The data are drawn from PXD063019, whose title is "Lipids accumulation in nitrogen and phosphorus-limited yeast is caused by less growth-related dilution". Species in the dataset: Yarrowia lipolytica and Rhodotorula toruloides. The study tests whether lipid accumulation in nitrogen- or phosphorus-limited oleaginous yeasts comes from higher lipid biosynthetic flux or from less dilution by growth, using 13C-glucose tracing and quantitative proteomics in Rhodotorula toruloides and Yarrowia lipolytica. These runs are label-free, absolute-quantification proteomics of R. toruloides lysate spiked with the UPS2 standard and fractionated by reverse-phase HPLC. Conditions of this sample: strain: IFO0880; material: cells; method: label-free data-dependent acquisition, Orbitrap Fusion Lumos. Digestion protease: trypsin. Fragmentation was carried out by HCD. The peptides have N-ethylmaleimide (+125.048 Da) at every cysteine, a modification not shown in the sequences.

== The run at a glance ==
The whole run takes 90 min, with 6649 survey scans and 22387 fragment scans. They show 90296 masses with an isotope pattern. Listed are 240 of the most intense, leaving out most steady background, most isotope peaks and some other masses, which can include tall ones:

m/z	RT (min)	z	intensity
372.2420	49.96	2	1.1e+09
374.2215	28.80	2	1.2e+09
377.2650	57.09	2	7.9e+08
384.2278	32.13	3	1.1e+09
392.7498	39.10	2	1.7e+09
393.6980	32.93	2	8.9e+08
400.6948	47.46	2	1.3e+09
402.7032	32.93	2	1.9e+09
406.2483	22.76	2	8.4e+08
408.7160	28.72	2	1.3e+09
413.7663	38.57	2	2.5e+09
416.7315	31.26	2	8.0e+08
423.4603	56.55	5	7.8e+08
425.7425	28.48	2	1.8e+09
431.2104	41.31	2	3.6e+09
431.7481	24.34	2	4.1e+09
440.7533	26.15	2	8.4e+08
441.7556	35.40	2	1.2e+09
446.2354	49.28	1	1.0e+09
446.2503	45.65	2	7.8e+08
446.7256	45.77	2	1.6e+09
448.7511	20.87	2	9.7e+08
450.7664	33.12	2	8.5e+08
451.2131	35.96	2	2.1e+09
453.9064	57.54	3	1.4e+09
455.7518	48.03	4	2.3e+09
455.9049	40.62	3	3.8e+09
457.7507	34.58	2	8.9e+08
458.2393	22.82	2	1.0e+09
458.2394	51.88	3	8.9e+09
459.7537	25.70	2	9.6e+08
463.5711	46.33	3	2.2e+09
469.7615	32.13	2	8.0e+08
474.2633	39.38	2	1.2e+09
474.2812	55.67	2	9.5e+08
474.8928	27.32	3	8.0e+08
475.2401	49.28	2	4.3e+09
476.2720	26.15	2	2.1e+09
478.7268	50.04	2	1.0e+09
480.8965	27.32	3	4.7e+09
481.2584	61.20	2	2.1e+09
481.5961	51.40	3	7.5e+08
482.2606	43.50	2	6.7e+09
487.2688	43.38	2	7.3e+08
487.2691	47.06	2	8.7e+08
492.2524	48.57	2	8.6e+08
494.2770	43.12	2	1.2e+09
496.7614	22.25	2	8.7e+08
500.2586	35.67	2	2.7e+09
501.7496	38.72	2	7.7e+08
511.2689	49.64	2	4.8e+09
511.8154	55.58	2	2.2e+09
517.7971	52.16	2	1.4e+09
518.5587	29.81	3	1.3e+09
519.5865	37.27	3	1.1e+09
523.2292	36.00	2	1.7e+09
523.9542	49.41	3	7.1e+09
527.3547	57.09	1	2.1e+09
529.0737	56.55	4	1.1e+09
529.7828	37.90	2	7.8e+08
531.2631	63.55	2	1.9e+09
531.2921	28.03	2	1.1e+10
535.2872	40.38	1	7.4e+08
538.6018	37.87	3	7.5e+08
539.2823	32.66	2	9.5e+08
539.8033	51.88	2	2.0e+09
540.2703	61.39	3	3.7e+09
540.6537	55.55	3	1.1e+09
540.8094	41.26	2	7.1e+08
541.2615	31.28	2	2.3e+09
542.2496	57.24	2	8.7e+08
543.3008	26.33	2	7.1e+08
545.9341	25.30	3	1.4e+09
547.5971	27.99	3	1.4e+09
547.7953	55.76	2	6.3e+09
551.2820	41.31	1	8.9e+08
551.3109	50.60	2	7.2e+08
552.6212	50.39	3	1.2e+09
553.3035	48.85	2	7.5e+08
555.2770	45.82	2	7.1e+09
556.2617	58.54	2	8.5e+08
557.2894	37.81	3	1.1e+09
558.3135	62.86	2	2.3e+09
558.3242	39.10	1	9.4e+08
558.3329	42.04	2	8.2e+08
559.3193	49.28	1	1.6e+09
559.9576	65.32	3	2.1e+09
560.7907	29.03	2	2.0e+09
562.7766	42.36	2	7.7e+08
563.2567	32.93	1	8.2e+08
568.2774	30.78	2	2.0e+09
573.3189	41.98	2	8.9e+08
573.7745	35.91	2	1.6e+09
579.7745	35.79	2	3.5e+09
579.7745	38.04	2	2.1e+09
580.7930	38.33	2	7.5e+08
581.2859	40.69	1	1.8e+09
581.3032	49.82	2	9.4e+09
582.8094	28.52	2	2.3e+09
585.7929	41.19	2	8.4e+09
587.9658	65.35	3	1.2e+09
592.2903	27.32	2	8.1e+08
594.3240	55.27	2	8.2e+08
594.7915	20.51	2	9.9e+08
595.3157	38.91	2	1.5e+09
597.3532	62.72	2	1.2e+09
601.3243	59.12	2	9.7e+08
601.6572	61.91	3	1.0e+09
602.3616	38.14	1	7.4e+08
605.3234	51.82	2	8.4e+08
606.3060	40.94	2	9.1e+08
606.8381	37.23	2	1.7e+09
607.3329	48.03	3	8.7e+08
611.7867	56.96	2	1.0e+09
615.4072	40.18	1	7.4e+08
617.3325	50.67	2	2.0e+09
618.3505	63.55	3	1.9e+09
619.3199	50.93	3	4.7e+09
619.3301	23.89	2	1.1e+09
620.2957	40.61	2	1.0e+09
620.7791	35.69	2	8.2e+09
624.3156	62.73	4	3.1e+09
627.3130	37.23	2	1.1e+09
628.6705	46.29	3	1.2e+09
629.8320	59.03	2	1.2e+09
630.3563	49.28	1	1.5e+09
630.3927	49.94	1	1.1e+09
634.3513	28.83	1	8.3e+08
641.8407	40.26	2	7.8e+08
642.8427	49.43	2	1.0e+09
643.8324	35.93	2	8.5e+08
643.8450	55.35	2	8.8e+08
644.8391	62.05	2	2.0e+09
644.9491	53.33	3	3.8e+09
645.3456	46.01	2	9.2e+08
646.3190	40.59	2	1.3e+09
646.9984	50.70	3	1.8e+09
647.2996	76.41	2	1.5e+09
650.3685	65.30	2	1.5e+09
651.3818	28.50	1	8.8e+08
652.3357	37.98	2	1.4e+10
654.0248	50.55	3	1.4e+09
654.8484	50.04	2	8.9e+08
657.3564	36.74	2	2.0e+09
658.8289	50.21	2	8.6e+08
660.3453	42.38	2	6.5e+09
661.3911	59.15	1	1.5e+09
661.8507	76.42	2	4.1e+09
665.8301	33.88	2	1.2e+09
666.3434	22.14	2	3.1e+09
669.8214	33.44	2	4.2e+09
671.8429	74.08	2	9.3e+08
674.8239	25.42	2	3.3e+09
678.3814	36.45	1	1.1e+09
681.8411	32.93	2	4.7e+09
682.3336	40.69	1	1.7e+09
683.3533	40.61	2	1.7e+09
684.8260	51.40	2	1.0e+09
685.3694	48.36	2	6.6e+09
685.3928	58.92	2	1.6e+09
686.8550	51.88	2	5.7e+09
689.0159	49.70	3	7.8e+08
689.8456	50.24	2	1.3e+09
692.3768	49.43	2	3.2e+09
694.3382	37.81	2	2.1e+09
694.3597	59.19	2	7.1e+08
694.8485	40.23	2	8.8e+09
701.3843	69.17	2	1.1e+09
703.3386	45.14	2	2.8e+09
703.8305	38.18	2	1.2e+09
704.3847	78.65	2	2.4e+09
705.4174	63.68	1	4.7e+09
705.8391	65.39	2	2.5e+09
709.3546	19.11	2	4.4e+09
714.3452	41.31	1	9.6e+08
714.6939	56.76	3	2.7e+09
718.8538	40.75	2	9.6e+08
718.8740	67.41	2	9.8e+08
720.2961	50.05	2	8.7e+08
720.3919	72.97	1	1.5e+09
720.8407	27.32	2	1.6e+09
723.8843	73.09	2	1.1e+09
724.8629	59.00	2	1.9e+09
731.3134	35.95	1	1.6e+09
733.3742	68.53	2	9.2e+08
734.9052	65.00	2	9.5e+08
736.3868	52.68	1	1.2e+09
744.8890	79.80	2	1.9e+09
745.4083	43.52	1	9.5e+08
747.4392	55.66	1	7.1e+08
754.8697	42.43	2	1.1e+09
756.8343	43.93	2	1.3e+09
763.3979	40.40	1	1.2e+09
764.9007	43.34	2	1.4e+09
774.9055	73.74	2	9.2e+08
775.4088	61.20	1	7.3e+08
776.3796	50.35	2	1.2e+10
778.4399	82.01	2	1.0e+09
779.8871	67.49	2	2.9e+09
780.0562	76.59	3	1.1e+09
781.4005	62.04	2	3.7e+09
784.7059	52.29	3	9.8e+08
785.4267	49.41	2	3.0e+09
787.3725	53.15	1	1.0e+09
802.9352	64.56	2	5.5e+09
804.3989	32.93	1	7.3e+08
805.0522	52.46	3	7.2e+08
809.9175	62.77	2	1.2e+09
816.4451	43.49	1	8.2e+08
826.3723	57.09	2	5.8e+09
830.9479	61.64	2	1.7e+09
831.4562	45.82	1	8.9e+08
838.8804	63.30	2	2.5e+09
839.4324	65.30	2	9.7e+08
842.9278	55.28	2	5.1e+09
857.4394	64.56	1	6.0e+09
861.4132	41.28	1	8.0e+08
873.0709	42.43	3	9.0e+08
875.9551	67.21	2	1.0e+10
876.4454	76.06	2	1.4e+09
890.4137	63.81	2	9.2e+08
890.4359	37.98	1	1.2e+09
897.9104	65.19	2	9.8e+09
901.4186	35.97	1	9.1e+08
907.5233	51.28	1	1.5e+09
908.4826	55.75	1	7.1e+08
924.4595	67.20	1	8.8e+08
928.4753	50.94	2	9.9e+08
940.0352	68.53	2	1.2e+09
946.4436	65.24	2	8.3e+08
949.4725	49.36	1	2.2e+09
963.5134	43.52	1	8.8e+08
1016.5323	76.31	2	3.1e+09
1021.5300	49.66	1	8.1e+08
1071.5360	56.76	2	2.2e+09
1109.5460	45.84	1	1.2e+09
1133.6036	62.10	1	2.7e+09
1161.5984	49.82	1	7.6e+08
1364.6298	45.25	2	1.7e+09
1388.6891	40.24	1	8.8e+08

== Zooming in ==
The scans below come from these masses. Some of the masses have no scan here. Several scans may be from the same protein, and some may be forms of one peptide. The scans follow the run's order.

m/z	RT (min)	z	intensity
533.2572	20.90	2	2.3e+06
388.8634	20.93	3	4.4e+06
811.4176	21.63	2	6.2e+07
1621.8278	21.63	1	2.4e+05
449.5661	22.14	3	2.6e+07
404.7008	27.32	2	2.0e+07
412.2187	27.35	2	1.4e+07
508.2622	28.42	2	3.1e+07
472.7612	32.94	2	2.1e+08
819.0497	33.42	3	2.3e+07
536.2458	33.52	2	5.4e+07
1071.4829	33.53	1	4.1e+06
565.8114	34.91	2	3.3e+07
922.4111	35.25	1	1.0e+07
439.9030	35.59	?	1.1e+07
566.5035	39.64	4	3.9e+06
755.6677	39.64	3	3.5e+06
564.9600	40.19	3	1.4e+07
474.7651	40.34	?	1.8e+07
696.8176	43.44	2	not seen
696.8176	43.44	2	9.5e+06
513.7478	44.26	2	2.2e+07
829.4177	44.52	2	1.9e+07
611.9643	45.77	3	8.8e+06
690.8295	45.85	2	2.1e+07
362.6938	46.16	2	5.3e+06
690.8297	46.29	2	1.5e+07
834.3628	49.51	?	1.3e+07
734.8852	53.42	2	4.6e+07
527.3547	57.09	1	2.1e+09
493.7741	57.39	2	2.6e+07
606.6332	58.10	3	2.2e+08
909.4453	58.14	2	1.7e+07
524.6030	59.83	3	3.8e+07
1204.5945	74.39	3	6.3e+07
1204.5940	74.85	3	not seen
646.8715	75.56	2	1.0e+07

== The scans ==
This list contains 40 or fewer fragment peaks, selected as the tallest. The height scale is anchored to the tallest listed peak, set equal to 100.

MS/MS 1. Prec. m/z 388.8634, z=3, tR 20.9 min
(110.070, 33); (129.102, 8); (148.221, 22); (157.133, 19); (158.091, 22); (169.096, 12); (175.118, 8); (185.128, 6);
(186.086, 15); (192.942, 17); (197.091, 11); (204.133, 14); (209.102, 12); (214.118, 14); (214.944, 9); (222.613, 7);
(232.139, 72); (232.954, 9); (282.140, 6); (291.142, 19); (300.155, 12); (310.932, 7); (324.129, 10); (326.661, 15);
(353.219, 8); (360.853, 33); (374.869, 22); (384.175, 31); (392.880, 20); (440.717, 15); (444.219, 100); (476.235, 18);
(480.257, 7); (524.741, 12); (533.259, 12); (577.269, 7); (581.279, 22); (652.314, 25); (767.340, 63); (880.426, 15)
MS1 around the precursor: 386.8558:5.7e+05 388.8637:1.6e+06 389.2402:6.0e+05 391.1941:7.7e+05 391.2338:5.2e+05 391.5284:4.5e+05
Plausible peptides: {"VNAIDAHPDGR": "99%"}
Identified fragments:
110.070	imm(H)
157.133	int(AI-CO)
158.091	y1-NH3
175.118	y1
185.128	int(AI)
186.086	int(NA)
197.091	b2-NH3
209.102	int(AH)
214.118	b2
222.613	y4++
232.139	y2
282.140	y5-H2O++
291.142	y5++
300.155	int(AID)
324.129	int(DAH)
326.661	y6++
384.175	y7++
440.717	y8++
444.219	y4
476.235	y9++
524.741	y10-NH3++
533.259	y10++
581.279	y5
652.314	y6
767.340	y7
880.426	y8

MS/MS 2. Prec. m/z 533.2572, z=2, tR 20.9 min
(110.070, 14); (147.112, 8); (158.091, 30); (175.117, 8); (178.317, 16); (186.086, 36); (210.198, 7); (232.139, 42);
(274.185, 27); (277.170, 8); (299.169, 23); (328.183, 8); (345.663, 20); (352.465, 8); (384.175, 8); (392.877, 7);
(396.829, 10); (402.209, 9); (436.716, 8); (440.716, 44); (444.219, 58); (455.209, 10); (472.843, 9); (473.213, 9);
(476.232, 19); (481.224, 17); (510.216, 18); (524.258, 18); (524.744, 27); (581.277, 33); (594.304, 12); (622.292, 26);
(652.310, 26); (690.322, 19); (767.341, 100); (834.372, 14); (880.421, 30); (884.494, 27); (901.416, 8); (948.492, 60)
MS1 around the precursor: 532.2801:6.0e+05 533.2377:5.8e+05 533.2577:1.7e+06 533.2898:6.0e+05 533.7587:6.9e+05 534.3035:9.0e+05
Relative to scan 1, this peptide measures about 99.07 Da lighter. The two peak together, so the shorter may have broken off the longer in the ion source. Recurring here: that scan's y4, y5, y6, y7, y7++, y8, y8++ and y9++.
Plausible peptides: {"NAIDAHPDGR": "99%"}
Identified fragments:
110.070	imm(H)
158.091	a2
175.117	y1
186.086	b2
232.139	y2
299.169	b3
384.175	y7++
440.716	y8++
444.219	y4
476.232	y9++
524.744	parent-NH3++
581.277	y5
622.292	b6
652.310	y6
767.341	y7
834.372	b8
880.421	y8

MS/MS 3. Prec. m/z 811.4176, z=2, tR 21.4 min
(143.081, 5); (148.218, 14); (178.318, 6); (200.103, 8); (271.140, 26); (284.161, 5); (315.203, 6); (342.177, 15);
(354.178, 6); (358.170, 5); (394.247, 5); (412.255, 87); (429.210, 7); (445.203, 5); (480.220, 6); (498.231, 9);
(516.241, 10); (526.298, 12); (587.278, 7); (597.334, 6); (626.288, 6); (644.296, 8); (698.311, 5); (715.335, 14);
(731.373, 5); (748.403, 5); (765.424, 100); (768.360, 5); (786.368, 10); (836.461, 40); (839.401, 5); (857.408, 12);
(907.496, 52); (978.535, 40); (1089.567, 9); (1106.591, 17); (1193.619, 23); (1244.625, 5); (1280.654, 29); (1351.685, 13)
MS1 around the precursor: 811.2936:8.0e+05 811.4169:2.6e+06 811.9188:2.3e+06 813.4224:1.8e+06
Plausible peptides: {"AAQASSQAAAPAANPPAK": "99%"}
Identified fragments:
143.081	b2
200.103	int(AQ)
271.140	b3
315.203	y3
342.177	b4
354.178	int(PAAN)
358.170	int(AQAS)
394.247	y4-H2O
412.255	y4
429.210	b5
498.231	b6-H2O
516.241	b6
526.298	y5
597.334	y6
626.288	b7-H2O
644.296	b7
698.311	b8-NH3
715.335	b8
731.373	y16-H2O++
748.403	y8-NH3
765.424	y8
768.360	b9-H2O
786.368	b9
836.461	y9
839.401	b10-H2O
857.408	b10
907.496	y10
978.535	y11
1089.567	y12-NH3
1106.591	y12
1193.619	y13
1280.654	y14
1351.685	y15

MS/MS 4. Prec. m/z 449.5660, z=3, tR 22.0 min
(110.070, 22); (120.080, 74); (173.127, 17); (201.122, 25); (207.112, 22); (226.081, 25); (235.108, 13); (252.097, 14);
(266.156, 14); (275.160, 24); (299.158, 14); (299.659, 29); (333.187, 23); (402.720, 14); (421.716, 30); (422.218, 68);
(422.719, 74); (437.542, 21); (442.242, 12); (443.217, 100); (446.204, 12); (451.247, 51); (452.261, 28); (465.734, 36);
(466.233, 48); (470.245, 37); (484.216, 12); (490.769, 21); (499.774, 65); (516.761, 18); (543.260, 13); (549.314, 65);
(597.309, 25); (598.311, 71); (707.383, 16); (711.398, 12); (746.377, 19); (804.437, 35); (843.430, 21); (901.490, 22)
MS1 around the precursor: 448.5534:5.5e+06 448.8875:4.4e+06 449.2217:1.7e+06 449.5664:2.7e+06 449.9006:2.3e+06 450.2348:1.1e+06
Plausible peptides: {"FSNPPPSAPPAHK": "99%"}
Identified fragments:
110.070	imm(H)
120.080	imm(F)
207.112	a2
235.108	b2
275.160	y5++
402.720	y8++
442.242	y9-H2O++
446.204	b4
451.247	y9++
452.261	y4
490.769	y10-H2O++
499.774	y10++
543.260	b5
549.314	y5
707.383	y7
804.437	y8
901.490	y9

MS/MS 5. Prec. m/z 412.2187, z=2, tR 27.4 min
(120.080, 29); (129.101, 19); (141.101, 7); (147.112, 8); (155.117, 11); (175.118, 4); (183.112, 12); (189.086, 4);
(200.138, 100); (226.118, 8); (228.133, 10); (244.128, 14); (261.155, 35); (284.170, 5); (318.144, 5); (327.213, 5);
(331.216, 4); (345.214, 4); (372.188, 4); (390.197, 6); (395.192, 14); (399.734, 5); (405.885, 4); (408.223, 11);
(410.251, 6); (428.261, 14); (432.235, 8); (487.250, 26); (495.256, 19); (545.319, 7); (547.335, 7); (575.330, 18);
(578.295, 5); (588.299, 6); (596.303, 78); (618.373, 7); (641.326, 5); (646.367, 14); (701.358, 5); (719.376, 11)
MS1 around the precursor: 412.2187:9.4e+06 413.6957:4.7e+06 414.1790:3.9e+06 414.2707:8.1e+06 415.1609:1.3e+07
Plausible peptides: {"NITSFNK": "99%"}
Identified fragments:
120.080	imm(F)
129.101	y1-H2O
147.112	y1
189.086	int(TS)
200.138	a2
228.133	b2
244.128	y2-NH3
261.155	y2
408.223	y3
495.256	y4
578.295	y5-H2O
596.303	y5

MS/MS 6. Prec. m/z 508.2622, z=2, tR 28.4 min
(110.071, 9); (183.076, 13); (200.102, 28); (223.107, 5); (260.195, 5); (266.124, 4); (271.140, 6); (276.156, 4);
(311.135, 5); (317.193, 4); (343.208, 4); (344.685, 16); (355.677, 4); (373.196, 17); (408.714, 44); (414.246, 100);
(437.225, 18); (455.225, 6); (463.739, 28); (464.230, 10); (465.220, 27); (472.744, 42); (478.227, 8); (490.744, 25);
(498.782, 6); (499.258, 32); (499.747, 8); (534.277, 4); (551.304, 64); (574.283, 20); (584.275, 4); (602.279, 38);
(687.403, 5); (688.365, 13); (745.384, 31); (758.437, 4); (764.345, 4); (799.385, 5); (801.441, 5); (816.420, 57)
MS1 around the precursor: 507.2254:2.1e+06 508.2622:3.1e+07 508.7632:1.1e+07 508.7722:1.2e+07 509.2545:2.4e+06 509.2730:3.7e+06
Plausible peptides: {"NVGGHYRGR": "50%"}
Identified fragments:
110.071	imm(H)
271.140	b3
276.156	y4++
311.135	b4-NH3
344.685	y5++
373.196	y6++
437.225	a5
465.220	b5
499.258	parent-H2O++
499.747	parent-NH3++
534.277	y4-NH3
551.304	y4
688.365	y5
745.384	y6

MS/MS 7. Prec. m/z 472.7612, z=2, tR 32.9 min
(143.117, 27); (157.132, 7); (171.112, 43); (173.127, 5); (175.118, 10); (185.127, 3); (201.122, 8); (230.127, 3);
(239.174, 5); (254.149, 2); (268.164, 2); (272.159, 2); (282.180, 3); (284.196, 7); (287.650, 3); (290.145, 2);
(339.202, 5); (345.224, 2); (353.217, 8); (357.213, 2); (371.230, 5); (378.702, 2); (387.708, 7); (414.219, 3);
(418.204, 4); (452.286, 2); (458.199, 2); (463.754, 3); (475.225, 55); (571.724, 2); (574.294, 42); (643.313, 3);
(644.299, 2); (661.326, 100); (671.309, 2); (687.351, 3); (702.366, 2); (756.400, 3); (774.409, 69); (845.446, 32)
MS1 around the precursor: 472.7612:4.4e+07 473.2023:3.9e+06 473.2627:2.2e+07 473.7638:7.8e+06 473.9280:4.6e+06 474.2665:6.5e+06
Plausible peptides: {"VALSVGQDR": "99%"}
Identified fragments:
143.117	a2
157.132	int(AL-CO)
171.112	b2
173.127	int(LS-CO)
175.118	y1
185.127	int(AL)
201.122	int(LS)
254.149	int(ALS-H2O)
272.159	int(ALS)
284.196	b3
287.650	y5++
290.145	y2
353.217	b4-H2O
357.213	int(LSVG)
371.230	b4
378.702	y7-H2O++
387.708	y7++
414.219	y8-H2O++
418.204	y3
452.286	b5-H2O
458.199	y4-NH3
463.754	parent-H2O++
475.225	y4
574.294	y5
643.313	y6-H2O
644.299	y6-NH3
661.326	y6
756.400	y7-H2O
774.409	y7
845.446	y8

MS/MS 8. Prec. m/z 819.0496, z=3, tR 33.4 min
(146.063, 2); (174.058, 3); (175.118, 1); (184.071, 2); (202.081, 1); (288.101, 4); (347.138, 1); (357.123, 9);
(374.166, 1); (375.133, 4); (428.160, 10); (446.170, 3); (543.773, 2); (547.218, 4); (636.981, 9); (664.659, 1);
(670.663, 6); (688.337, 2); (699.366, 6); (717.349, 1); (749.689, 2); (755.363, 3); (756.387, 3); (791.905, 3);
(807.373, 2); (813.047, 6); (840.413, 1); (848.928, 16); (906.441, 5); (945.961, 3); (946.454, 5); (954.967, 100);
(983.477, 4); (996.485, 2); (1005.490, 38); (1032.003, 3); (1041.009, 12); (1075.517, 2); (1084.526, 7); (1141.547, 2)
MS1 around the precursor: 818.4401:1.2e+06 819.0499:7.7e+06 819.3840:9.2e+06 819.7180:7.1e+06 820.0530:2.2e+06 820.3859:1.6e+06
Plausible peptides: {"[Acetyl]-MNSATPDNANPTIHSTGGASASRR": "99%"}
Identified fragments:
146.063	a1
174.058	b1
175.118	y1
184.071	int(NS-H2O)
202.081	int(NS)
288.101	b2
347.138	a3
357.123	b3-H2O
374.166	int(NSAT)
375.133	b3
428.160	b4-H2O
446.170	b4
543.773	y11++
547.218	b5
699.366	y14++
756.387	y15++
791.905	y16++
813.047	parent-H2O+++
840.413	y17-NH3++
848.928	y17++
906.441	y18++
945.961	y19-H2O++
946.454	y19-NH3++
954.967	y19++
996.485	y20-H2O++
1005.490	y20++
1032.003	y21-H2O++
1041.009	y21++
1075.517	y22-H2O++
1084.526	y22++
1141.547	y23++

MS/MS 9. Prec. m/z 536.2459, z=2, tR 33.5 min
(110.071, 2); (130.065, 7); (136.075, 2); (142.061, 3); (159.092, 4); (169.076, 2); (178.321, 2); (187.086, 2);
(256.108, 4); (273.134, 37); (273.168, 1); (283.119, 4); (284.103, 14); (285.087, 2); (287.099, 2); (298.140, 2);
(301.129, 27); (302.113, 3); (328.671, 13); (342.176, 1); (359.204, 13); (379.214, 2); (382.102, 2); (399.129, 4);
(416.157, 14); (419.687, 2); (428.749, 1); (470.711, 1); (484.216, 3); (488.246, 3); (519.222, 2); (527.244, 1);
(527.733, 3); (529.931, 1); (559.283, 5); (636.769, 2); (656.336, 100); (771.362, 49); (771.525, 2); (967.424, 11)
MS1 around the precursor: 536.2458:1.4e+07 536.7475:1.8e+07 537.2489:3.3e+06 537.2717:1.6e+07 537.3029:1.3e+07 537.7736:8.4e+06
Plausible peptides: {"NWDPAEPSR": "99%"}
Identified fragments:
159.092	imm(W)
273.134	a2
283.119	b2-H2O
284.103	b2-NH3
298.140	int(PAE)
301.129	b2
302.113	int(WD)
328.671	y6++
342.176	y3-NH3
359.204	y3
399.129	b3-NH3
416.157	b3
470.711	y8-NH3++
488.246	y4
527.244	parent-H2O++
527.733	parent-NH3++
559.283	y5
656.336	y6
771.362	y7

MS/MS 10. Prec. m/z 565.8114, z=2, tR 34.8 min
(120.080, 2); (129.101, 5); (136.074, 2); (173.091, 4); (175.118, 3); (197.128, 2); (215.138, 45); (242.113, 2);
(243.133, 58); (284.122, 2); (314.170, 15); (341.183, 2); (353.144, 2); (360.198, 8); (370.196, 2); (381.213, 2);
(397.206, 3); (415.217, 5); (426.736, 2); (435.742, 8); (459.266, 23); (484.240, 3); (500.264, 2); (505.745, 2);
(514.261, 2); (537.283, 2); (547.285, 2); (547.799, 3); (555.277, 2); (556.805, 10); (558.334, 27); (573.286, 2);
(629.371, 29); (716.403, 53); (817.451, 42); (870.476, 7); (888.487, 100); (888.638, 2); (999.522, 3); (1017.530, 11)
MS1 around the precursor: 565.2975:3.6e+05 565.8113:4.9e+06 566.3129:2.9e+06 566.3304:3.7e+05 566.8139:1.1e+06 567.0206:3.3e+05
Plausible peptides: {"LEATSAVVNAR": "99%"}
Identified fragments:
173.091	int(AT)
175.118	y1
215.138	a2
243.133	b2
314.170	b3
360.198	y3
397.206	b4-H2O
415.217	b4
435.742	y9-H2O++
459.266	y4
484.240	b5-H2O
500.264	y10-H2O++
555.277	b6-H2O
556.805	parent-H2O++
558.334	y5
573.286	b6
629.371	y6
716.403	y7
817.451	y8
870.476	y9-H2O
888.487	y9
999.522	y10-H2O
1017.530	y10

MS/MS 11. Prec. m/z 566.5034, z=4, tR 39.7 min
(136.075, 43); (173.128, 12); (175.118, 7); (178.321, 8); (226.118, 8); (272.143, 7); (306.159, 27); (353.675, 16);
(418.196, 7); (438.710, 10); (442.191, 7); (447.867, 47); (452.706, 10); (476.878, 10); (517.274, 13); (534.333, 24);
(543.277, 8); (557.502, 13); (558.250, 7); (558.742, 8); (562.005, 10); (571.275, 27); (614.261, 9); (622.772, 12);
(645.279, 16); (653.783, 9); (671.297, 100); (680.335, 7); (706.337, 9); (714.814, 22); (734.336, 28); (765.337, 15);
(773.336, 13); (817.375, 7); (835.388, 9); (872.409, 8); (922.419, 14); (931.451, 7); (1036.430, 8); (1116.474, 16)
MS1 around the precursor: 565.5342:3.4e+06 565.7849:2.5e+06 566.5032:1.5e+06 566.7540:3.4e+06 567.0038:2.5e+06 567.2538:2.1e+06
Plausible peptides: {"GRGGGWYTSPQDEVQSHDMR": "99%"}
Identified fragments:
136.075	imm(Y)
175.118	y1
226.118	int(PQ)
306.159	y2
418.196	b8++
447.867	y11+++
452.706	b9-H2O++
476.878	y12+++
543.277	a6
558.250	y4
558.742	y9++
562.005	parent-H2O++++
571.275	b6
614.261	y10-NH3++
622.772	y10++
645.279	y5
671.297	y11++
714.814	y12++
734.336	b7
765.337	y13++
773.336	y6
817.375	b8-H2O
835.388	b8
872.409	y7
922.419	b9
1036.430	b19-NH3++
1116.474	y9

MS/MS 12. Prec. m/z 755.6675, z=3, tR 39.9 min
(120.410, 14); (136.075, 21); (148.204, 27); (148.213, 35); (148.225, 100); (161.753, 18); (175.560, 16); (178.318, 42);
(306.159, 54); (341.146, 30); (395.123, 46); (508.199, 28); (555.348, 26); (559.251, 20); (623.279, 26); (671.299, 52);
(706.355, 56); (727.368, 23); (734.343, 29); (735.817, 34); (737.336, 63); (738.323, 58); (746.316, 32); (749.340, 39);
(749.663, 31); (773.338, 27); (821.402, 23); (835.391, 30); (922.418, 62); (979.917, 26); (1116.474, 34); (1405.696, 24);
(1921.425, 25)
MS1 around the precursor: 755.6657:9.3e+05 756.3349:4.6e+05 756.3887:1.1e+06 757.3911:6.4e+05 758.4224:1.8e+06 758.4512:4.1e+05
Plausible peptides: {"GRGGGWYTSPQDEVQSHDMR via the M+2 peak": "80%"}
Identified fragments:
136.075	imm(Y)
306.159	y2
341.146	int(PQD)
623.279	b12-NH3++
671.299	y11++
734.343	b7
737.336	b14-NH3++
749.340	parent-NH3+++
773.338	y6
835.391	b8
922.418	b9
1116.474	y9

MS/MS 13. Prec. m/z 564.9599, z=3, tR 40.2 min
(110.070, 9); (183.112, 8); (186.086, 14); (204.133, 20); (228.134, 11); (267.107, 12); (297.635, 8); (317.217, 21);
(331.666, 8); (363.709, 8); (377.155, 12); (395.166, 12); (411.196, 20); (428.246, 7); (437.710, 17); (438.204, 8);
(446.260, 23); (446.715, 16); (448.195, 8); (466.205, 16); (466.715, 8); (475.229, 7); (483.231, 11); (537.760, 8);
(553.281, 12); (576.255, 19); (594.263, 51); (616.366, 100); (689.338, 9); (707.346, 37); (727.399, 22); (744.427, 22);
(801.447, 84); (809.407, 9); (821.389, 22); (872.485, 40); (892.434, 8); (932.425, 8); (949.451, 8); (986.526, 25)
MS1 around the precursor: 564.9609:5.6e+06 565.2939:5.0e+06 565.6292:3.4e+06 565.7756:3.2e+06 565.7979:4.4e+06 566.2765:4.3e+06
Plausible peptides: {"EHQAQLNAGQGIELGK": "99%"}
Identified fragments:
110.070	imm(H)
186.086	int(NA)
204.133	y2
228.134	int(LN)
267.107	b2
297.635	b5++
317.217	y3
363.709	y7-H2O++
377.155	b3-H2O
395.166	b3
411.196	b7++
428.246	y4-H2O
437.710	b8-H2O++
438.204	b8-NH3++
446.260	y4
446.715	b8++
448.195	b4-H2O
466.205	b4
466.715	b9-NH3++
475.229	b9++
576.255	b5-H2O
594.263	b5
616.366	y6
689.338	b6-H2O
707.346	b6
727.399	y7-NH3
744.427	y7
801.447	y8
821.389	b7
872.485	y9
892.434	b8
932.425	b9-NH3
949.451	b9
986.526	y10

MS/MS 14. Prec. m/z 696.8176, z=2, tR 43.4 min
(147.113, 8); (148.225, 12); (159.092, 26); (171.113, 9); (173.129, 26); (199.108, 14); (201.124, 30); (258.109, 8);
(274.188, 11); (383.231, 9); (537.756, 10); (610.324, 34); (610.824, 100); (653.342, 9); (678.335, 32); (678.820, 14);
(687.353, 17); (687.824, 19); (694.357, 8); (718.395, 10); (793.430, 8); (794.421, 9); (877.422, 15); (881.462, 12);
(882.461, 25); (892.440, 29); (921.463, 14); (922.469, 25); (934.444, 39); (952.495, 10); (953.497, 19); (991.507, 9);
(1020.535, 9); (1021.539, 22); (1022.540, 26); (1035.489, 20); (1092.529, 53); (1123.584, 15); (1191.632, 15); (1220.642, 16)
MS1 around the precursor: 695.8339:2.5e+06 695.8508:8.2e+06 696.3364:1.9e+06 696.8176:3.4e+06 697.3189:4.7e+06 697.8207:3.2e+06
Plausible peptides: {"GGWGTGGGNRPETF": "75%"}
Identified fragments:
159.092	imm(W)
537.756	y11-H2O++
687.824	parent-H2O++
877.422	y8
934.444	y9
1035.489	y10
1092.529	y11

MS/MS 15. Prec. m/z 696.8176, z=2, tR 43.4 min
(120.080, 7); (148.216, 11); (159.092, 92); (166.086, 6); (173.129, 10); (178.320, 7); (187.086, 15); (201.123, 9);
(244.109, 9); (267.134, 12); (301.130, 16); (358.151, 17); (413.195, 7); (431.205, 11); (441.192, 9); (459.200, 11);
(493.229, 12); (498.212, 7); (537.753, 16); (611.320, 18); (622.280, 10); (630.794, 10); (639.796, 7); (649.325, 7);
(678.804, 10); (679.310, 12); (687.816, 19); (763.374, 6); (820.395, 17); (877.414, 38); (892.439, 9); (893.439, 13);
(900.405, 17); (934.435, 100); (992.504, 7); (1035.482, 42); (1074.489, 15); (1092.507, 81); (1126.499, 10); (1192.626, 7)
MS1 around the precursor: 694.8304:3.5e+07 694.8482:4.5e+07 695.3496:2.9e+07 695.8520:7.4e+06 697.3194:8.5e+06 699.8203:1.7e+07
Plausible peptides: {"GGWGTGGGNRPETF": "99%"}
Identified fragments:
120.080	imm(F)
159.092	imm(W)
166.086	y1
244.109	int(GW)
267.134	y2
301.130	b3
358.151	b4
431.205	a5
441.192	b5-H2O
459.200	b5
493.229	y4
498.212	b6-H2O
537.753	y11-H2O++
630.794	y12-H2O++
639.796	y12++
649.325	y5
687.816	parent-H2O++
763.374	y6
820.395	y7
877.414	y8
900.405	b10
934.435	y9
1035.482	y10
1074.489	y11-H2O
1092.507	y11
1126.499	b12

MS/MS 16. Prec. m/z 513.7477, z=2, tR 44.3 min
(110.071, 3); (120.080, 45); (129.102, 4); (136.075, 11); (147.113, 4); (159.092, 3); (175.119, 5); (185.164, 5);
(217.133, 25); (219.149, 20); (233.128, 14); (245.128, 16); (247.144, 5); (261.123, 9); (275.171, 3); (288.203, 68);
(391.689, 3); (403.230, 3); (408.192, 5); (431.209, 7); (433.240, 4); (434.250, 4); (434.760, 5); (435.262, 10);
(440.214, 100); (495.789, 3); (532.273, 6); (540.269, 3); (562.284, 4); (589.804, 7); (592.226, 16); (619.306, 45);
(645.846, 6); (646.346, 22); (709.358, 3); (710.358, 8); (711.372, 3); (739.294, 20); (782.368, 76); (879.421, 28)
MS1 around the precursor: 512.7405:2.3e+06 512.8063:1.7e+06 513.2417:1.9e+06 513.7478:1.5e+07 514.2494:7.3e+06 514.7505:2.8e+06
Plausible peptides: {"FPYSEDIR": "99%"}
Identified fragments:
120.080	imm(F)
136.075	imm(Y)
175.119	y1
217.133	a2
233.128	int(PY-CO)
245.128	b2
261.123	int(PY)
288.203	y2
391.689	y6++
403.230	y3
408.192	b3
431.209	y7-H2O++
440.214	y7++
532.273	y4
592.226	int(PYSED)
619.306	y5
739.294	b6
782.368	y6
879.421	y7

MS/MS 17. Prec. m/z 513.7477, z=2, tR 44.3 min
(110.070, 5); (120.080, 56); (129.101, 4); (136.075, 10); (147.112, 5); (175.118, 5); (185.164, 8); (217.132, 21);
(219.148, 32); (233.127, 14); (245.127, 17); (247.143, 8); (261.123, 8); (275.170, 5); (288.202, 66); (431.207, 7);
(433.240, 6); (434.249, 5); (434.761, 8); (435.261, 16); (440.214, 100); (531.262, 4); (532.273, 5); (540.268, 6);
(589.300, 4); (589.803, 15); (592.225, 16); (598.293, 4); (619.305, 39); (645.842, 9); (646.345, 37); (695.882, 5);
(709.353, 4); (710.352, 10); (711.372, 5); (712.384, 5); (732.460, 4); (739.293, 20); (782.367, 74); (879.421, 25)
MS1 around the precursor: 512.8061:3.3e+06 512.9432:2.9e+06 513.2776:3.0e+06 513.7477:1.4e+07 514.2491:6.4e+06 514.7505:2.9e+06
Same precursor as scan 16 and at about the same time. Shared peaks include that scan's b6, y1, y2, y4, y5, y6, y7 and y7++.
Plausible peptides: {"FPYSEDIR": "99%"}
Identified fragments:
120.080	imm(F)
136.075	imm(Y)
175.118	y1
217.132	a2
233.127	int(PY-CO)
245.127	b2
261.123	int(PY)
288.202	y2
431.207	y7-H2O++
440.214	y7++
532.273	y4
592.225	int(PYSED)
619.305	y5
739.293	b6
782.367	y6
879.421	y7

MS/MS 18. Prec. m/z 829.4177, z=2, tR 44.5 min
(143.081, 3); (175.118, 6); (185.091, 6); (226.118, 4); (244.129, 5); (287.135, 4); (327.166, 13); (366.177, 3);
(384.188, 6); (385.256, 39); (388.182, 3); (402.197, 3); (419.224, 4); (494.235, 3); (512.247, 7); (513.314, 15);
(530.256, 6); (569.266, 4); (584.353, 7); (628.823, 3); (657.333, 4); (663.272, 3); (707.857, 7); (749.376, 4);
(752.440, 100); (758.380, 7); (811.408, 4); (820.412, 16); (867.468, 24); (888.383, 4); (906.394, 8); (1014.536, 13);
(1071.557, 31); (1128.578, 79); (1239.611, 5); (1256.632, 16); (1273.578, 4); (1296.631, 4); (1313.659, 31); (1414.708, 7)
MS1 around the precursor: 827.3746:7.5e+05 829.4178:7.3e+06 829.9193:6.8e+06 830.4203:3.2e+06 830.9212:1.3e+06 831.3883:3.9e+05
Plausible peptides: {"AATTGQGGFDPAAQPIR": "99%"}
Identified fragments:
143.081	b2
175.118	y1
226.118	b3-H2O
244.129	b3
287.135	int(TGQ)
327.166	b4-H2O
384.188	b5-H2O
385.256	y3
388.182	int(TTGQ)
402.197	b5
512.247	b6-H2O
513.314	y4
530.256	b6
569.266	b7-H2O
584.353	y5
628.823	y12++
657.333	y13++
707.857	y14++
749.376	y15-H2O++
752.440	y7
758.380	y15++
820.412	parent-H2O++
867.468	y8
888.383	b10-H2O
906.394	b10
1014.536	y9
1071.557	y10
1128.578	y11
1239.611	y12-NH3
1256.632	y12
1273.578	b14
1296.631	y13-NH3
1313.659	y13
1414.708	y14

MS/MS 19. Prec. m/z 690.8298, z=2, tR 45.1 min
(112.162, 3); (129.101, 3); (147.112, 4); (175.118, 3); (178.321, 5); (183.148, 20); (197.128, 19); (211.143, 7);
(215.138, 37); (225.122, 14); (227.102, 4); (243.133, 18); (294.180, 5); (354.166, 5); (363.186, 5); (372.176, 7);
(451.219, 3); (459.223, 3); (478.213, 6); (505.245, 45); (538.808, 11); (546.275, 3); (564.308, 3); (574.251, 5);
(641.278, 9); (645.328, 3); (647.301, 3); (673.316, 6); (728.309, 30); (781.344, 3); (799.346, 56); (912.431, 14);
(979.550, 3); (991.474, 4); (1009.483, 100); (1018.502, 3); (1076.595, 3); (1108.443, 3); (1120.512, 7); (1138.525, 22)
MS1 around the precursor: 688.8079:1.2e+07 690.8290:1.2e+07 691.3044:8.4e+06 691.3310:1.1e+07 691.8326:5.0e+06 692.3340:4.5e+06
Plausible peptides: {"EIEPIASYDTDK": "99%"}
Identified fragments:
129.101	y1-H2O
147.112	y1
183.148	int(PI-CO)
211.143	int(PI)
215.138	a2
225.122	b2-H2O
227.102	int(EP)
243.133	b2
354.166	b3-H2O
363.186	y3
372.176	b3
451.219	b4-H2O
478.213	y4
505.245	y9++
641.278	y5
647.301	int(PIASYD)
728.309	y6
799.346	y7
912.431	y8
991.474	y9-H2O
1009.483	y9
1120.512	y10-H2O
1138.525	y10

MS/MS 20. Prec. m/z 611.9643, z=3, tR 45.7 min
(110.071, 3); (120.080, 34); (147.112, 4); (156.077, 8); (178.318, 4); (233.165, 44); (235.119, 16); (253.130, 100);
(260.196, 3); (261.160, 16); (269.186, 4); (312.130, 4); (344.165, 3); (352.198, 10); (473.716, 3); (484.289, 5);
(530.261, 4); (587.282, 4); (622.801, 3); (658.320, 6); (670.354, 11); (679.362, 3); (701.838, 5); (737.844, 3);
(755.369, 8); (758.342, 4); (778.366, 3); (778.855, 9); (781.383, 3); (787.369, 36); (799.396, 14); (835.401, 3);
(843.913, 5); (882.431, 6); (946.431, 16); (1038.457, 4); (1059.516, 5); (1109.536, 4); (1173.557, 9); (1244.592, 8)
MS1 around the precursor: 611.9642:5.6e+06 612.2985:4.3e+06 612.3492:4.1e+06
Plausible peptides: {"FLGNSAANLM[Oxidation]EGESHLK": "99%"}
Identified fragments:
110.071	imm(H)
120.080	imm(F)
147.112	y1
233.165	a2
260.196	y2
261.160	b2
473.716	y8++
484.289	y4
530.261	y9++
587.282	y10++
622.801	y11++
658.320	y12++
670.354	y6
701.838	y13++
755.369	y15-CH4SO++
758.342	b8-NH3
778.366	y15-H2O++
781.383	y7-H2O
787.369	y15++
799.396	y7
843.913	y16++
882.431	y8-CH4SO
946.431	y8
1059.516	y9
1173.557	y10
1244.592	y11

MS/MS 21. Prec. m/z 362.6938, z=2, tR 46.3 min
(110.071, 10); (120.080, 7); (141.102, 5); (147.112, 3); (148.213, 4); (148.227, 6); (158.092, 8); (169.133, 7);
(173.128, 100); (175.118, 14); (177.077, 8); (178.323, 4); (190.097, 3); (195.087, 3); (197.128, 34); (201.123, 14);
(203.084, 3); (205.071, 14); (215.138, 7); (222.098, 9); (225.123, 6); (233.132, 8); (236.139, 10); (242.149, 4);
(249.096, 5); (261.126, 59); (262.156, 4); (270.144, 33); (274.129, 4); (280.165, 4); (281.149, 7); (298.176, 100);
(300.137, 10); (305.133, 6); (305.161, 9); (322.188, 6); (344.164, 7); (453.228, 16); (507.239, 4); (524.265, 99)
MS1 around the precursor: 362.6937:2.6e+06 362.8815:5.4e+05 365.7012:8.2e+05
Plausible peptides: no confident match

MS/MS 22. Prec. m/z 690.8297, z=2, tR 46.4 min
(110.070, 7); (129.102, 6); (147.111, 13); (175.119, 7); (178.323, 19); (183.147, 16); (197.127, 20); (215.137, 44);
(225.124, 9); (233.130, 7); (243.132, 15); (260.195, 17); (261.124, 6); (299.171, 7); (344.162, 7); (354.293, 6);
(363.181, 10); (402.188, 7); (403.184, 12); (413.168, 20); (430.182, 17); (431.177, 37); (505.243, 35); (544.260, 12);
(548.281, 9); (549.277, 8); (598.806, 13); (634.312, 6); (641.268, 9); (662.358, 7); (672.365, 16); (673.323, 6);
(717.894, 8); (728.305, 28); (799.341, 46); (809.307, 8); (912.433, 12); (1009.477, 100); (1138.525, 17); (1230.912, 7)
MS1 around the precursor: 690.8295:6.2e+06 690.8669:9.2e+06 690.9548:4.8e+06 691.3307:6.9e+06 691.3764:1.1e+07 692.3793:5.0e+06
The same precursor as scan 19. The peaks in common include that scan's y3, y5, y6, y7, y8, y9, y9++ and y10.
Plausible peptides: {"EIEPIASYDTDK": "99%"}
Identified fragments:
129.102	y1-H2O
147.111	y1
215.137	a2
225.124	b2-H2O
243.132	b2
363.181	y3
505.243	y9++
641.268	y5
728.305	y6
799.341	y7
912.433	y8
1009.477	y9
1138.525	y10

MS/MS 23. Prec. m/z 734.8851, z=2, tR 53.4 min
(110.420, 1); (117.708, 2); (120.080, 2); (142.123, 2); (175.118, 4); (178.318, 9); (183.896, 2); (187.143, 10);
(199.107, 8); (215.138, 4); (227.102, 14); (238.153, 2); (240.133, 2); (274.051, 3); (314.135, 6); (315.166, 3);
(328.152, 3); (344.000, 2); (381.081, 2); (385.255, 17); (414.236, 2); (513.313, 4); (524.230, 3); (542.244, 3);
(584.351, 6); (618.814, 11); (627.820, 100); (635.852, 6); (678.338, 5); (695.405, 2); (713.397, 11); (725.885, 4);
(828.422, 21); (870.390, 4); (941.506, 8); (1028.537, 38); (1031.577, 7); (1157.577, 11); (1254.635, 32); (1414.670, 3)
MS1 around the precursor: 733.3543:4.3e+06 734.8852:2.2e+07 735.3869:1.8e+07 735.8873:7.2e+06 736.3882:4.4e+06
Plausible peptides: {"LTPESLDEAQPLR": "99%"}
Identified fragments:
175.118	y1
187.143	a2
199.107	int(TP)
215.138	b2
227.102	int(PE)
314.135	int(PES)
328.152	int(TPE)
385.255	y3
513.313	y4
542.244	int(PESLD)
584.351	y5
618.814	y11-H2O++
627.820	y11++
678.338	y12++
713.397	y6
725.885	parent-H2O++
828.422	y7
941.506	y8
1028.537	y9
1157.577	y10
1254.635	y11

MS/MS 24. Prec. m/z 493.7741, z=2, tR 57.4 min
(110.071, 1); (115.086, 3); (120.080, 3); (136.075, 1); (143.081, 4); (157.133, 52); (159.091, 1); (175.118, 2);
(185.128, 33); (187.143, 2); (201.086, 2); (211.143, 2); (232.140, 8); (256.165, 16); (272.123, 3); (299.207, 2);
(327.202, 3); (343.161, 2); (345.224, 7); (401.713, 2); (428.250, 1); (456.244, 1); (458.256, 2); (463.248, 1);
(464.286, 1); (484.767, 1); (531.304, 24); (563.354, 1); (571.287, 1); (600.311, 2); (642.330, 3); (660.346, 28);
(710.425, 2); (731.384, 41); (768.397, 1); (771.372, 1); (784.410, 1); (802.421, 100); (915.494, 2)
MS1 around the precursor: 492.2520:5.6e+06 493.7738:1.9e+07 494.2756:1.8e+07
Plausible peptides: {"ALAAEWLGR": "99%"}
Identified fragments:
115.086	int(AA-CO)
143.081	int(AA)
157.133	a2
159.091	imm(W)
175.118	y1
185.128	b2
201.086	int(AE)
232.140	y2
256.165	b3
272.123	int(AAE)
299.207	a4
327.202	b4
345.224	y3
401.713	y7++
428.250	a5
456.244	b5
458.256	y8++
484.767	parent-H2O++
531.304	y4
642.330	b6
660.346	y5
731.384	y6
784.410	y7-H2O
802.421	y7
915.494	y8

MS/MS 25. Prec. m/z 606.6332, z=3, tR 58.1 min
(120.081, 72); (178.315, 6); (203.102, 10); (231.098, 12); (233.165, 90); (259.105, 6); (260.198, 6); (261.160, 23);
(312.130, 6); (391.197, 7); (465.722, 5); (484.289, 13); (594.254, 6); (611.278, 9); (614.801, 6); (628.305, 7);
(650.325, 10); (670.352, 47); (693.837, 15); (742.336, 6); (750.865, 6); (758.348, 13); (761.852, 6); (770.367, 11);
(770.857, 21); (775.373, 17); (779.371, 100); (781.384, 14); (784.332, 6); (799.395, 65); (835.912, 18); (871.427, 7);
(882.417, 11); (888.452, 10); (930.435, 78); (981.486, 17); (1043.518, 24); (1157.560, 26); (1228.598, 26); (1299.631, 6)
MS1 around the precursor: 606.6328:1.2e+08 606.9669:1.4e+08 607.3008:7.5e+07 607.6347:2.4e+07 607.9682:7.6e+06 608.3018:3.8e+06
Relative to scan 20, this peptide measures about 15.99 Da lighter. Shared peaks include scan 20's b2, y2, y4, y6 and y7. Moved by the same mass, divided by the ion's charge: that scan's y8 to 930.435, y8++ to 465.722, y9 to 1043.518, y10 to 1157.560, y11 to 1228.598.
Plausible peptides: {"FLGNSAANLMEGESHLK": "99%"}
Identified fragments:
120.081	imm(F)
233.165	a2
259.105	int(GNS)
260.198	y2
261.160	b2
391.197	y7-H2O++
465.722	y8++
484.289	y4
614.801	y11++
650.325	y12++
670.352	y6
693.837	y13++
750.865	y14++
758.348	b8-NH3
770.367	y15-H2O++
775.373	b8
779.371	y15++
781.384	y7-H2O
799.395	y7
835.912	y16++
871.427	b9-NH3
888.452	b9
930.435	y8
1043.518	y9
1157.560	y10
1228.598	y11
1299.631	y12

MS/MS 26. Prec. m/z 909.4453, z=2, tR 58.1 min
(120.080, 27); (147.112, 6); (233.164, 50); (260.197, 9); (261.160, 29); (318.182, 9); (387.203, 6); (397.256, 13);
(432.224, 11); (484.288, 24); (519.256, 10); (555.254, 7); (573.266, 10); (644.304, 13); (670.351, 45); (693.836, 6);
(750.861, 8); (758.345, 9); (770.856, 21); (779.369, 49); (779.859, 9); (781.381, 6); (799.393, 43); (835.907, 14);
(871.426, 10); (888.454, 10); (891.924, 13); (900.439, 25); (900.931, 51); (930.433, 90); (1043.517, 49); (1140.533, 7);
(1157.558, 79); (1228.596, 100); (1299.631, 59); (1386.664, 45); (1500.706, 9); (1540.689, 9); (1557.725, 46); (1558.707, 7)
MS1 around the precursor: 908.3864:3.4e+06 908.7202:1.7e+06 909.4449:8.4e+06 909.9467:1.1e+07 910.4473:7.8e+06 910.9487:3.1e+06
Same neutral mass as scan 25, at another charge and at about the same time. The peaks in common include that scan's y9, y10, y11, y12, y13++, y14++, y15++ and y16++.
Plausible peptides: {"FLGNSAANLMEGESHLK": "99%"}
Identified fragments:
120.080	imm(F)
147.112	y1
233.164	a2
260.197	y2
261.160	b2
318.182	b3
397.256	y3
432.224	b4
484.288	y4
519.256	b5
573.266	b6-NH3
644.304	b7-NH3
670.351	y6
693.836	y13++
750.861	y14++
758.345	b8-NH3
779.369	y15++
779.859	b15++
781.381	y7-H2O
799.393	y7
835.907	y16++
871.426	b9-NH3
888.454	b9
900.439	parent-H2O++
900.931	parent-NH3++
930.433	y8
1043.517	y9
1140.533	y10-NH3
1157.558	y10
1228.596	y11
1299.631	y12
1386.664	y13
1500.706	y14
1540.689	b15-H2O
1557.725	y15
1558.707	b15

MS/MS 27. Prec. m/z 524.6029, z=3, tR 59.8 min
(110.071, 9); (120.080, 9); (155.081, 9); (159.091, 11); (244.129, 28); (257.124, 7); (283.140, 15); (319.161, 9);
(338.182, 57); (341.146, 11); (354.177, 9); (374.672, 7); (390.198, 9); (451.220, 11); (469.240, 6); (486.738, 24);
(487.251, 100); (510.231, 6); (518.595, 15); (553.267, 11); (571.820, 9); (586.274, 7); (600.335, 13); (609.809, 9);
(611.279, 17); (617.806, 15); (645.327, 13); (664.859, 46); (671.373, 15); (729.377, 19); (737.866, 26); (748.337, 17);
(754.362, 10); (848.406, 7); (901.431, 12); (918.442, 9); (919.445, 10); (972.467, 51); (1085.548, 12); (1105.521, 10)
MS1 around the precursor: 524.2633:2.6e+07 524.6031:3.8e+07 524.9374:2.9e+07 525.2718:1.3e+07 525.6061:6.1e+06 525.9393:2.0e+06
Plausible peptides: {"GGEWRPAFALPAGDK": "99%"}
Identified fragments:
120.080	imm(F)
159.091	imm(W)
244.129	y5++
319.161	y3
341.146	int(PAGD)
390.198	y4
451.220	b8++
469.240	y5-H2O
486.738	b9++
487.251	y5
518.595	parent-H2O+++
571.820	y11++
586.274	b5
600.335	y6
664.859	y12++
671.373	y7
729.377	y13++
754.362	b7
901.431	b8
972.467	b9
1085.548	b10

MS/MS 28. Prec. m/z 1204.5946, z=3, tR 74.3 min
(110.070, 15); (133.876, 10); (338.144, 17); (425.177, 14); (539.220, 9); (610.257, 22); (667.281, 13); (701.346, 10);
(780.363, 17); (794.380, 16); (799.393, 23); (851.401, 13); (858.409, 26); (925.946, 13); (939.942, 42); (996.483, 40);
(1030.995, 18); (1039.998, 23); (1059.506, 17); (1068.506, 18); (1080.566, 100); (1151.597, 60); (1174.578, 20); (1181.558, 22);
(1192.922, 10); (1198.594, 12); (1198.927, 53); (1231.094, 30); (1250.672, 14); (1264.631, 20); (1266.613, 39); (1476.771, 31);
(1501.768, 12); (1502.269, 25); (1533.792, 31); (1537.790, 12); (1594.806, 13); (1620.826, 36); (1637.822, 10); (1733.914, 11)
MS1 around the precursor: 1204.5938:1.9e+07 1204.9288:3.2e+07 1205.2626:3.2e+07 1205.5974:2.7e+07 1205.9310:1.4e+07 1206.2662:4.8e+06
Plausible peptides: {"[Acetyl]-ASHSNAGLATQAIHADQYLSGPEVAPAISTSTTFR": "99%"}
Identified fragments:
110.070	imm(H)
338.144	b3
425.177	b4
539.220	b5
610.257	b6
667.281	b7
701.346	b14++
780.363	b8
794.380	b16++
799.393	y7
851.401	b9
858.409	b17++
939.942	b18++
996.483	b19++
1030.995	b20-H2O++
1039.998	b20++
1059.506	b21-H2O++
1068.506	b21++
1080.566	y10
1151.597	y11
1174.578	y22++
1181.558	b23++
1198.594	parent-H2O+++
1198.927	parent-NH3+++
1231.094	b24++
1250.672	y12
1264.631	b13
1266.613	b25++
1476.771	y14
1501.768	y29++
1502.269	y29++ 13C
1533.792	y15
1620.826	y16
1637.822	y32++
1733.914	y17

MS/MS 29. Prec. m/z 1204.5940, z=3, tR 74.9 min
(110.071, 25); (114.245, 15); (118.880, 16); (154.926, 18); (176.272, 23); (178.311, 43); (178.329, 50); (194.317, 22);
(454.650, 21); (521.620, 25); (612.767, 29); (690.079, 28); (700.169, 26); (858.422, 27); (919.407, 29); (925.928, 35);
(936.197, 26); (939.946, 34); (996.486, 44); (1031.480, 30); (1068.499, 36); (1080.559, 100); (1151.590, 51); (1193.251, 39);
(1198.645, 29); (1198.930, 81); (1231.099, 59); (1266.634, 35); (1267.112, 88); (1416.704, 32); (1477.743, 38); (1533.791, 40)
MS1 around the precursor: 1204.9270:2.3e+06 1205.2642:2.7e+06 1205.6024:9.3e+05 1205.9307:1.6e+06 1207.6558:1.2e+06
Same precursor as scan 28. Recurring here: scan 28's b18++, b19++, b21++, b24++, b25++, y10, y11 and y15.
Plausible peptides: {"[Acetyl]-ASHSNAGLATQAIHADQYLSGPEVAPAISTSTTFR": "60%"}
Identified fragments:
110.071	imm(H)
858.422	b17++
939.946	b18++
996.486	b19++
1031.480	b20-NH3++
1068.499	b21++
1080.559	y10
1151.590	y11
1198.930	parent-NH3+++
1231.099	b24++
1266.634	b25++
1416.704	y27++
1533.791	y15

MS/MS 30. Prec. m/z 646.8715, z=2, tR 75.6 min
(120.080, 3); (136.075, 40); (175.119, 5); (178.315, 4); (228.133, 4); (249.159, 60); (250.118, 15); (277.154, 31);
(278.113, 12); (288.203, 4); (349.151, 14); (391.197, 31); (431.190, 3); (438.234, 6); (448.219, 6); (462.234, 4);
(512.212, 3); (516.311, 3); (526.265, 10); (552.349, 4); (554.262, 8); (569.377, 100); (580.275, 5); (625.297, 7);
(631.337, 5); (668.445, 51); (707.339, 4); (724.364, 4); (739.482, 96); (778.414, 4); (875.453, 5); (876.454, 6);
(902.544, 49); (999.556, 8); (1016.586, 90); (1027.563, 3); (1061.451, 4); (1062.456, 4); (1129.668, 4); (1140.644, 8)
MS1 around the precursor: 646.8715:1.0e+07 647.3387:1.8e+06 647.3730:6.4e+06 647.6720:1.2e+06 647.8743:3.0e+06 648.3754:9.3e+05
Plausible peptides: {"YLNYAVPALLR": "99%"}
Identified fragments:
136.075	imm(Y)
175.119	y1
228.133	int(LN)
249.159	a2
250.118	int(NY-CO)
277.154	b2
278.113	int(NY)
288.203	y2
349.151	int(NYA)
391.197	b3
448.219	int(NYAV)
462.234	int(LNYA)
526.265	a4
552.349	y5-NH3
554.262	b4
569.377	y5
625.297	b5
668.445	y6
707.339	b6-NH3
724.364	b6
739.482	y7
902.544	y8
999.556	y9-NH3
1016.586	y9
1129.668	y10

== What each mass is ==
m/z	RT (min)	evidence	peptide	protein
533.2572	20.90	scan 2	NAIDAHPDGR	FGENESH: predicted gene_2.592 protein (A0A0K3CA84)
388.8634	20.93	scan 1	VNAIDAHPDGR	FGENESH: predicted gene_2.592 protein (A0A0K3CA84)
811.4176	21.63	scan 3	AAQASSQAAAPAANPPAK	FGENESH: predicted gene_2.592 protein (A0A0K3CA84)
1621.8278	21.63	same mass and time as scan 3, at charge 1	AAQASSQAAAPAANPPAK	FGENESH: predicted gene_2.592 protein (A0A0K3CA84)
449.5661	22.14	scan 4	FSNPPPSAPPAHK	FGENESH: predicted gene_2.592 protein (A0A0K3CA84)
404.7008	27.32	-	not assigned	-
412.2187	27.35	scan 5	NITSFNK	BY PROTMAP: gi|472585892|gb|EMS23434.1| Heat shock factor (HSF)-type transcription factor [Rhodosporidium toruloides NP11] gi|647395709|emb|CDR37350.1| RHTO0S02e13784g1_1 [Rhodosporidium toruloides] (A0A0K3CDQ5)
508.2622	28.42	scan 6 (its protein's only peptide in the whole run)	NVGGHYRGR (only a guess)	DNA repair endonuclease rad2 (A0A511KFP4), if the peptide is right (rests on one peptide)
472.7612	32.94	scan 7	VALSVGQDR	FGENESH: predicted gene_2.592 protein (A0A0K3CA84)
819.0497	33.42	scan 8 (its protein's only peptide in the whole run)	[Acetyl]-MNSATPDNANPTIHSTGGASASRR	MIP18 family-like domain-containing protein (A0A0K3CGT3) (rests on one peptide)
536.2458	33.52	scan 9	NWDPAEPSR	Cystathionine gamma-synthase (A0A2T0A462)
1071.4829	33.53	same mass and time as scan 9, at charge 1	NWDPAEPSR	Cystathionine gamma-synthase (A0A2T0A462)
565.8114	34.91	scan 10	LEATSAVVNAR	KU80
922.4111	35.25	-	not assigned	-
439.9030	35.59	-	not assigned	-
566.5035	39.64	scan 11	GRGGGWYTSPQDEVQSHDMR	BY PROTMAP: gi|472585892|gb|EMS23434.1| Heat shock factor (HSF)-type transcription factor [Rhodosporidium toruloides NP11] gi|647395709|emb|CDR37350.1| RHTO0S02e13784g1_1 [Rhodosporidium toruloides] (A0A0K3CDQ5)
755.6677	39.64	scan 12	GRGGGWYTSPQDEVQSHDMR via the M+2 peak (uncertain)	BY PROTMAP: gi|472585892|gb|EMS23434.1| Heat shock factor (HSF)-type transcription factor [Rhodosporidium toruloides NP11] gi|647395709|emb|CDR37350.1| RHTO0S02e13784g1_1 [Rhodosporidium toruloides] (A0A0K3CDQ5), if the peptide is right
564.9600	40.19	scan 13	EHQAQLNAGQGIELGK	KU80
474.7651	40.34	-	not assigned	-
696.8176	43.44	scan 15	GGWGTGGGNRPETF	BY PROTMAP: gi|472585892|gb|EMS23434.1| Heat shock factor (HSF)-type transcription factor [Rhodosporidium toruloides NP11] gi|647395709|emb|CDR37350.1| RHTO0S02e13784g1_1 [Rhodosporidium toruloides] (A0A0K3CDQ5)
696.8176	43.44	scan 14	GGWGTGGGNRPETF (uncertain)	BY PROTMAP: gi|472585892|gb|EMS23434.1| Heat shock factor (HSF)-type transcription factor [Rhodosporidium toruloides NP11] gi|647395709|emb|CDR37350.1| RHTO0S02e13784g1_1 [Rhodosporidium toruloides] (A0A0K3CDQ5), if the peptide is right
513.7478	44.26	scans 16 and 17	FPYSEDIR	KU80
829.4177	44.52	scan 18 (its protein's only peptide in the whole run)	AATTGQGGFDPAAQPIR	Oxidation resistance protein 1 (A0A0K3CJU7) (rests on one peptide)
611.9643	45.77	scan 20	FLGNSAANLM[Oxidation]EGESHLK	BY PROTMAP: gi|472581227|gb|EMS18971.1| oxysterol binding protein [Rhodosporidium toruloides NP11] gi|647399977|emb|CDR45006.1| RHTO0S10e04104g1_1 [Rhodosporidium toruloides] (A0A0K3CFV4)
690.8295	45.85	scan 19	EIEPIASYDTDK	FGENESH: predicted gene_2.592 protein (A0A0K3CA84)
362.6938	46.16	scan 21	not assigned	-
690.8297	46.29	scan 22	EIEPIASYDTDK	FGENESH: predicted gene_2.592 protein (A0A0K3CA84)
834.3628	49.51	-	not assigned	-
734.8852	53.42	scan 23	LTPESLDEAQPLR	FGENESH: predicted gene_6.308 protein (A0A0K3CG75)
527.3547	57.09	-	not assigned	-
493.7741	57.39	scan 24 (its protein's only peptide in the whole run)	ALAAEWLGR	Proteophosphoglycan 5 (A0A0K3C4D8) (rests on one peptide)
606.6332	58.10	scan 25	FLGNSAANLMEGESHLK	BY PROTMAP: gi|472581227|gb|EMS18971.1| oxysterol binding protein [Rhodosporidium toruloides NP11] gi|647399977|emb|CDR45006.1| RHTO0S10e04104g1_1 [Rhodosporidium toruloides] (A0A0K3CFV4)
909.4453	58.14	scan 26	FLGNSAANLMEGESHLK	BY PROTMAP: gi|472581227|gb|EMS18971.1| oxysterol binding protein [Rhodosporidium toruloides NP11] gi|647399977|emb|CDR45006.1| RHTO0S10e04104g1_1 [Rhodosporidium toruloides] (A0A0K3CFV4)
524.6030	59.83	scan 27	GGEWRPAFALPAGDK	BY PROTMAP: gi|472581227|gb|EMS18971.1| oxysterol binding protein [Rhodosporidium toruloides NP11] gi|647399977|emb|CDR45006.1| RHTO0S10e04104g1_1 [Rhodosporidium toruloides] (A0A0K3CFV4)
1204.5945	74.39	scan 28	[Acetyl]-ASHSNAGLATQAIHADQYLSGPEVAPAISTSTTFR	Cystathionine gamma-synthase (A0A2T0A462)
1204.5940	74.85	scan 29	[Acetyl]-ASHSNAGLATQAIHADQYLSGPEVAPAISTSTTFR (uncertain)	Cystathionine gamma-synthase (A0A2T0A462), if the peptide is right
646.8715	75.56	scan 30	YLNYAVPALLR	FGENESH: predicted gene_6.308 protein (A0A0K3CG75)

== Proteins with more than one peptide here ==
- Scans 1, 2, 3, 4, 7, 19 and 22: 6 peptides of FGENESH: predicted gene_2.592 protein (FGENESH: predicted gene_2.592, A0A0K3CA84). These scans cover residues 6-23, 28-40, 205-224 and 421-432 of its 502 residues.
- Scans 5, 11 and 15: 3 peptides of BY PROTMAP: gi|472585892|gb|EMS23434.1| Heat shock factor (HSF)-type transcription factor [Rhodosporidium toruloides NP11] gi|647395709|emb|CDR37350.1| RHTO0S02e13784g1_1 [Rhodosporidium toruloides] (FGENESH: predicted gene_5.91, A0A0K3CDQ5). These scans cover residues 364-377, 426-432 and 1021-1040 of its 1345 residues. Scans 12 and 14 may belong here too.
- Scans 9 and 28: 2 peptides of Cystathionine gamma-synthase (AAT19DRAFT_16725, A0A2T0A462). These scans cover residues 2-36 and 54-62 of its 390 residues. Scan 29 may belong here too.
- Scans 10, 13, 16 and 17: 3 peptides of ATP-dependent DNA helicase II subunit 2 (KU80, A0A059XCF6). These scans cover residues 226-236, 347-362 and 569-576 of its 922 residues.
- Scans 20, 25, 26 and 27: 2 peptides of BY PROTMAP: gi|472581227|gb|EMS18971.1| oxysterol binding protein [Rhodosporidium toruloides NP11] gi|647399977|emb|CDR45006.1| RHTO0S10e04104g1_1 [Rhodosporidium toruloides] (FGENESH: predicted gene_6.235, A0A0K3CFV4). These scans cover residues 202-218 and 397-411 of its 458 residues.
- Scans 23 and 30: 2 peptides of FGENESH: predicted gene_6.308 protein (FGENESH: predicted gene_6.308, A0A0K3CG75). These scans cover residues 511-521 and 544-556 of its 645 residues.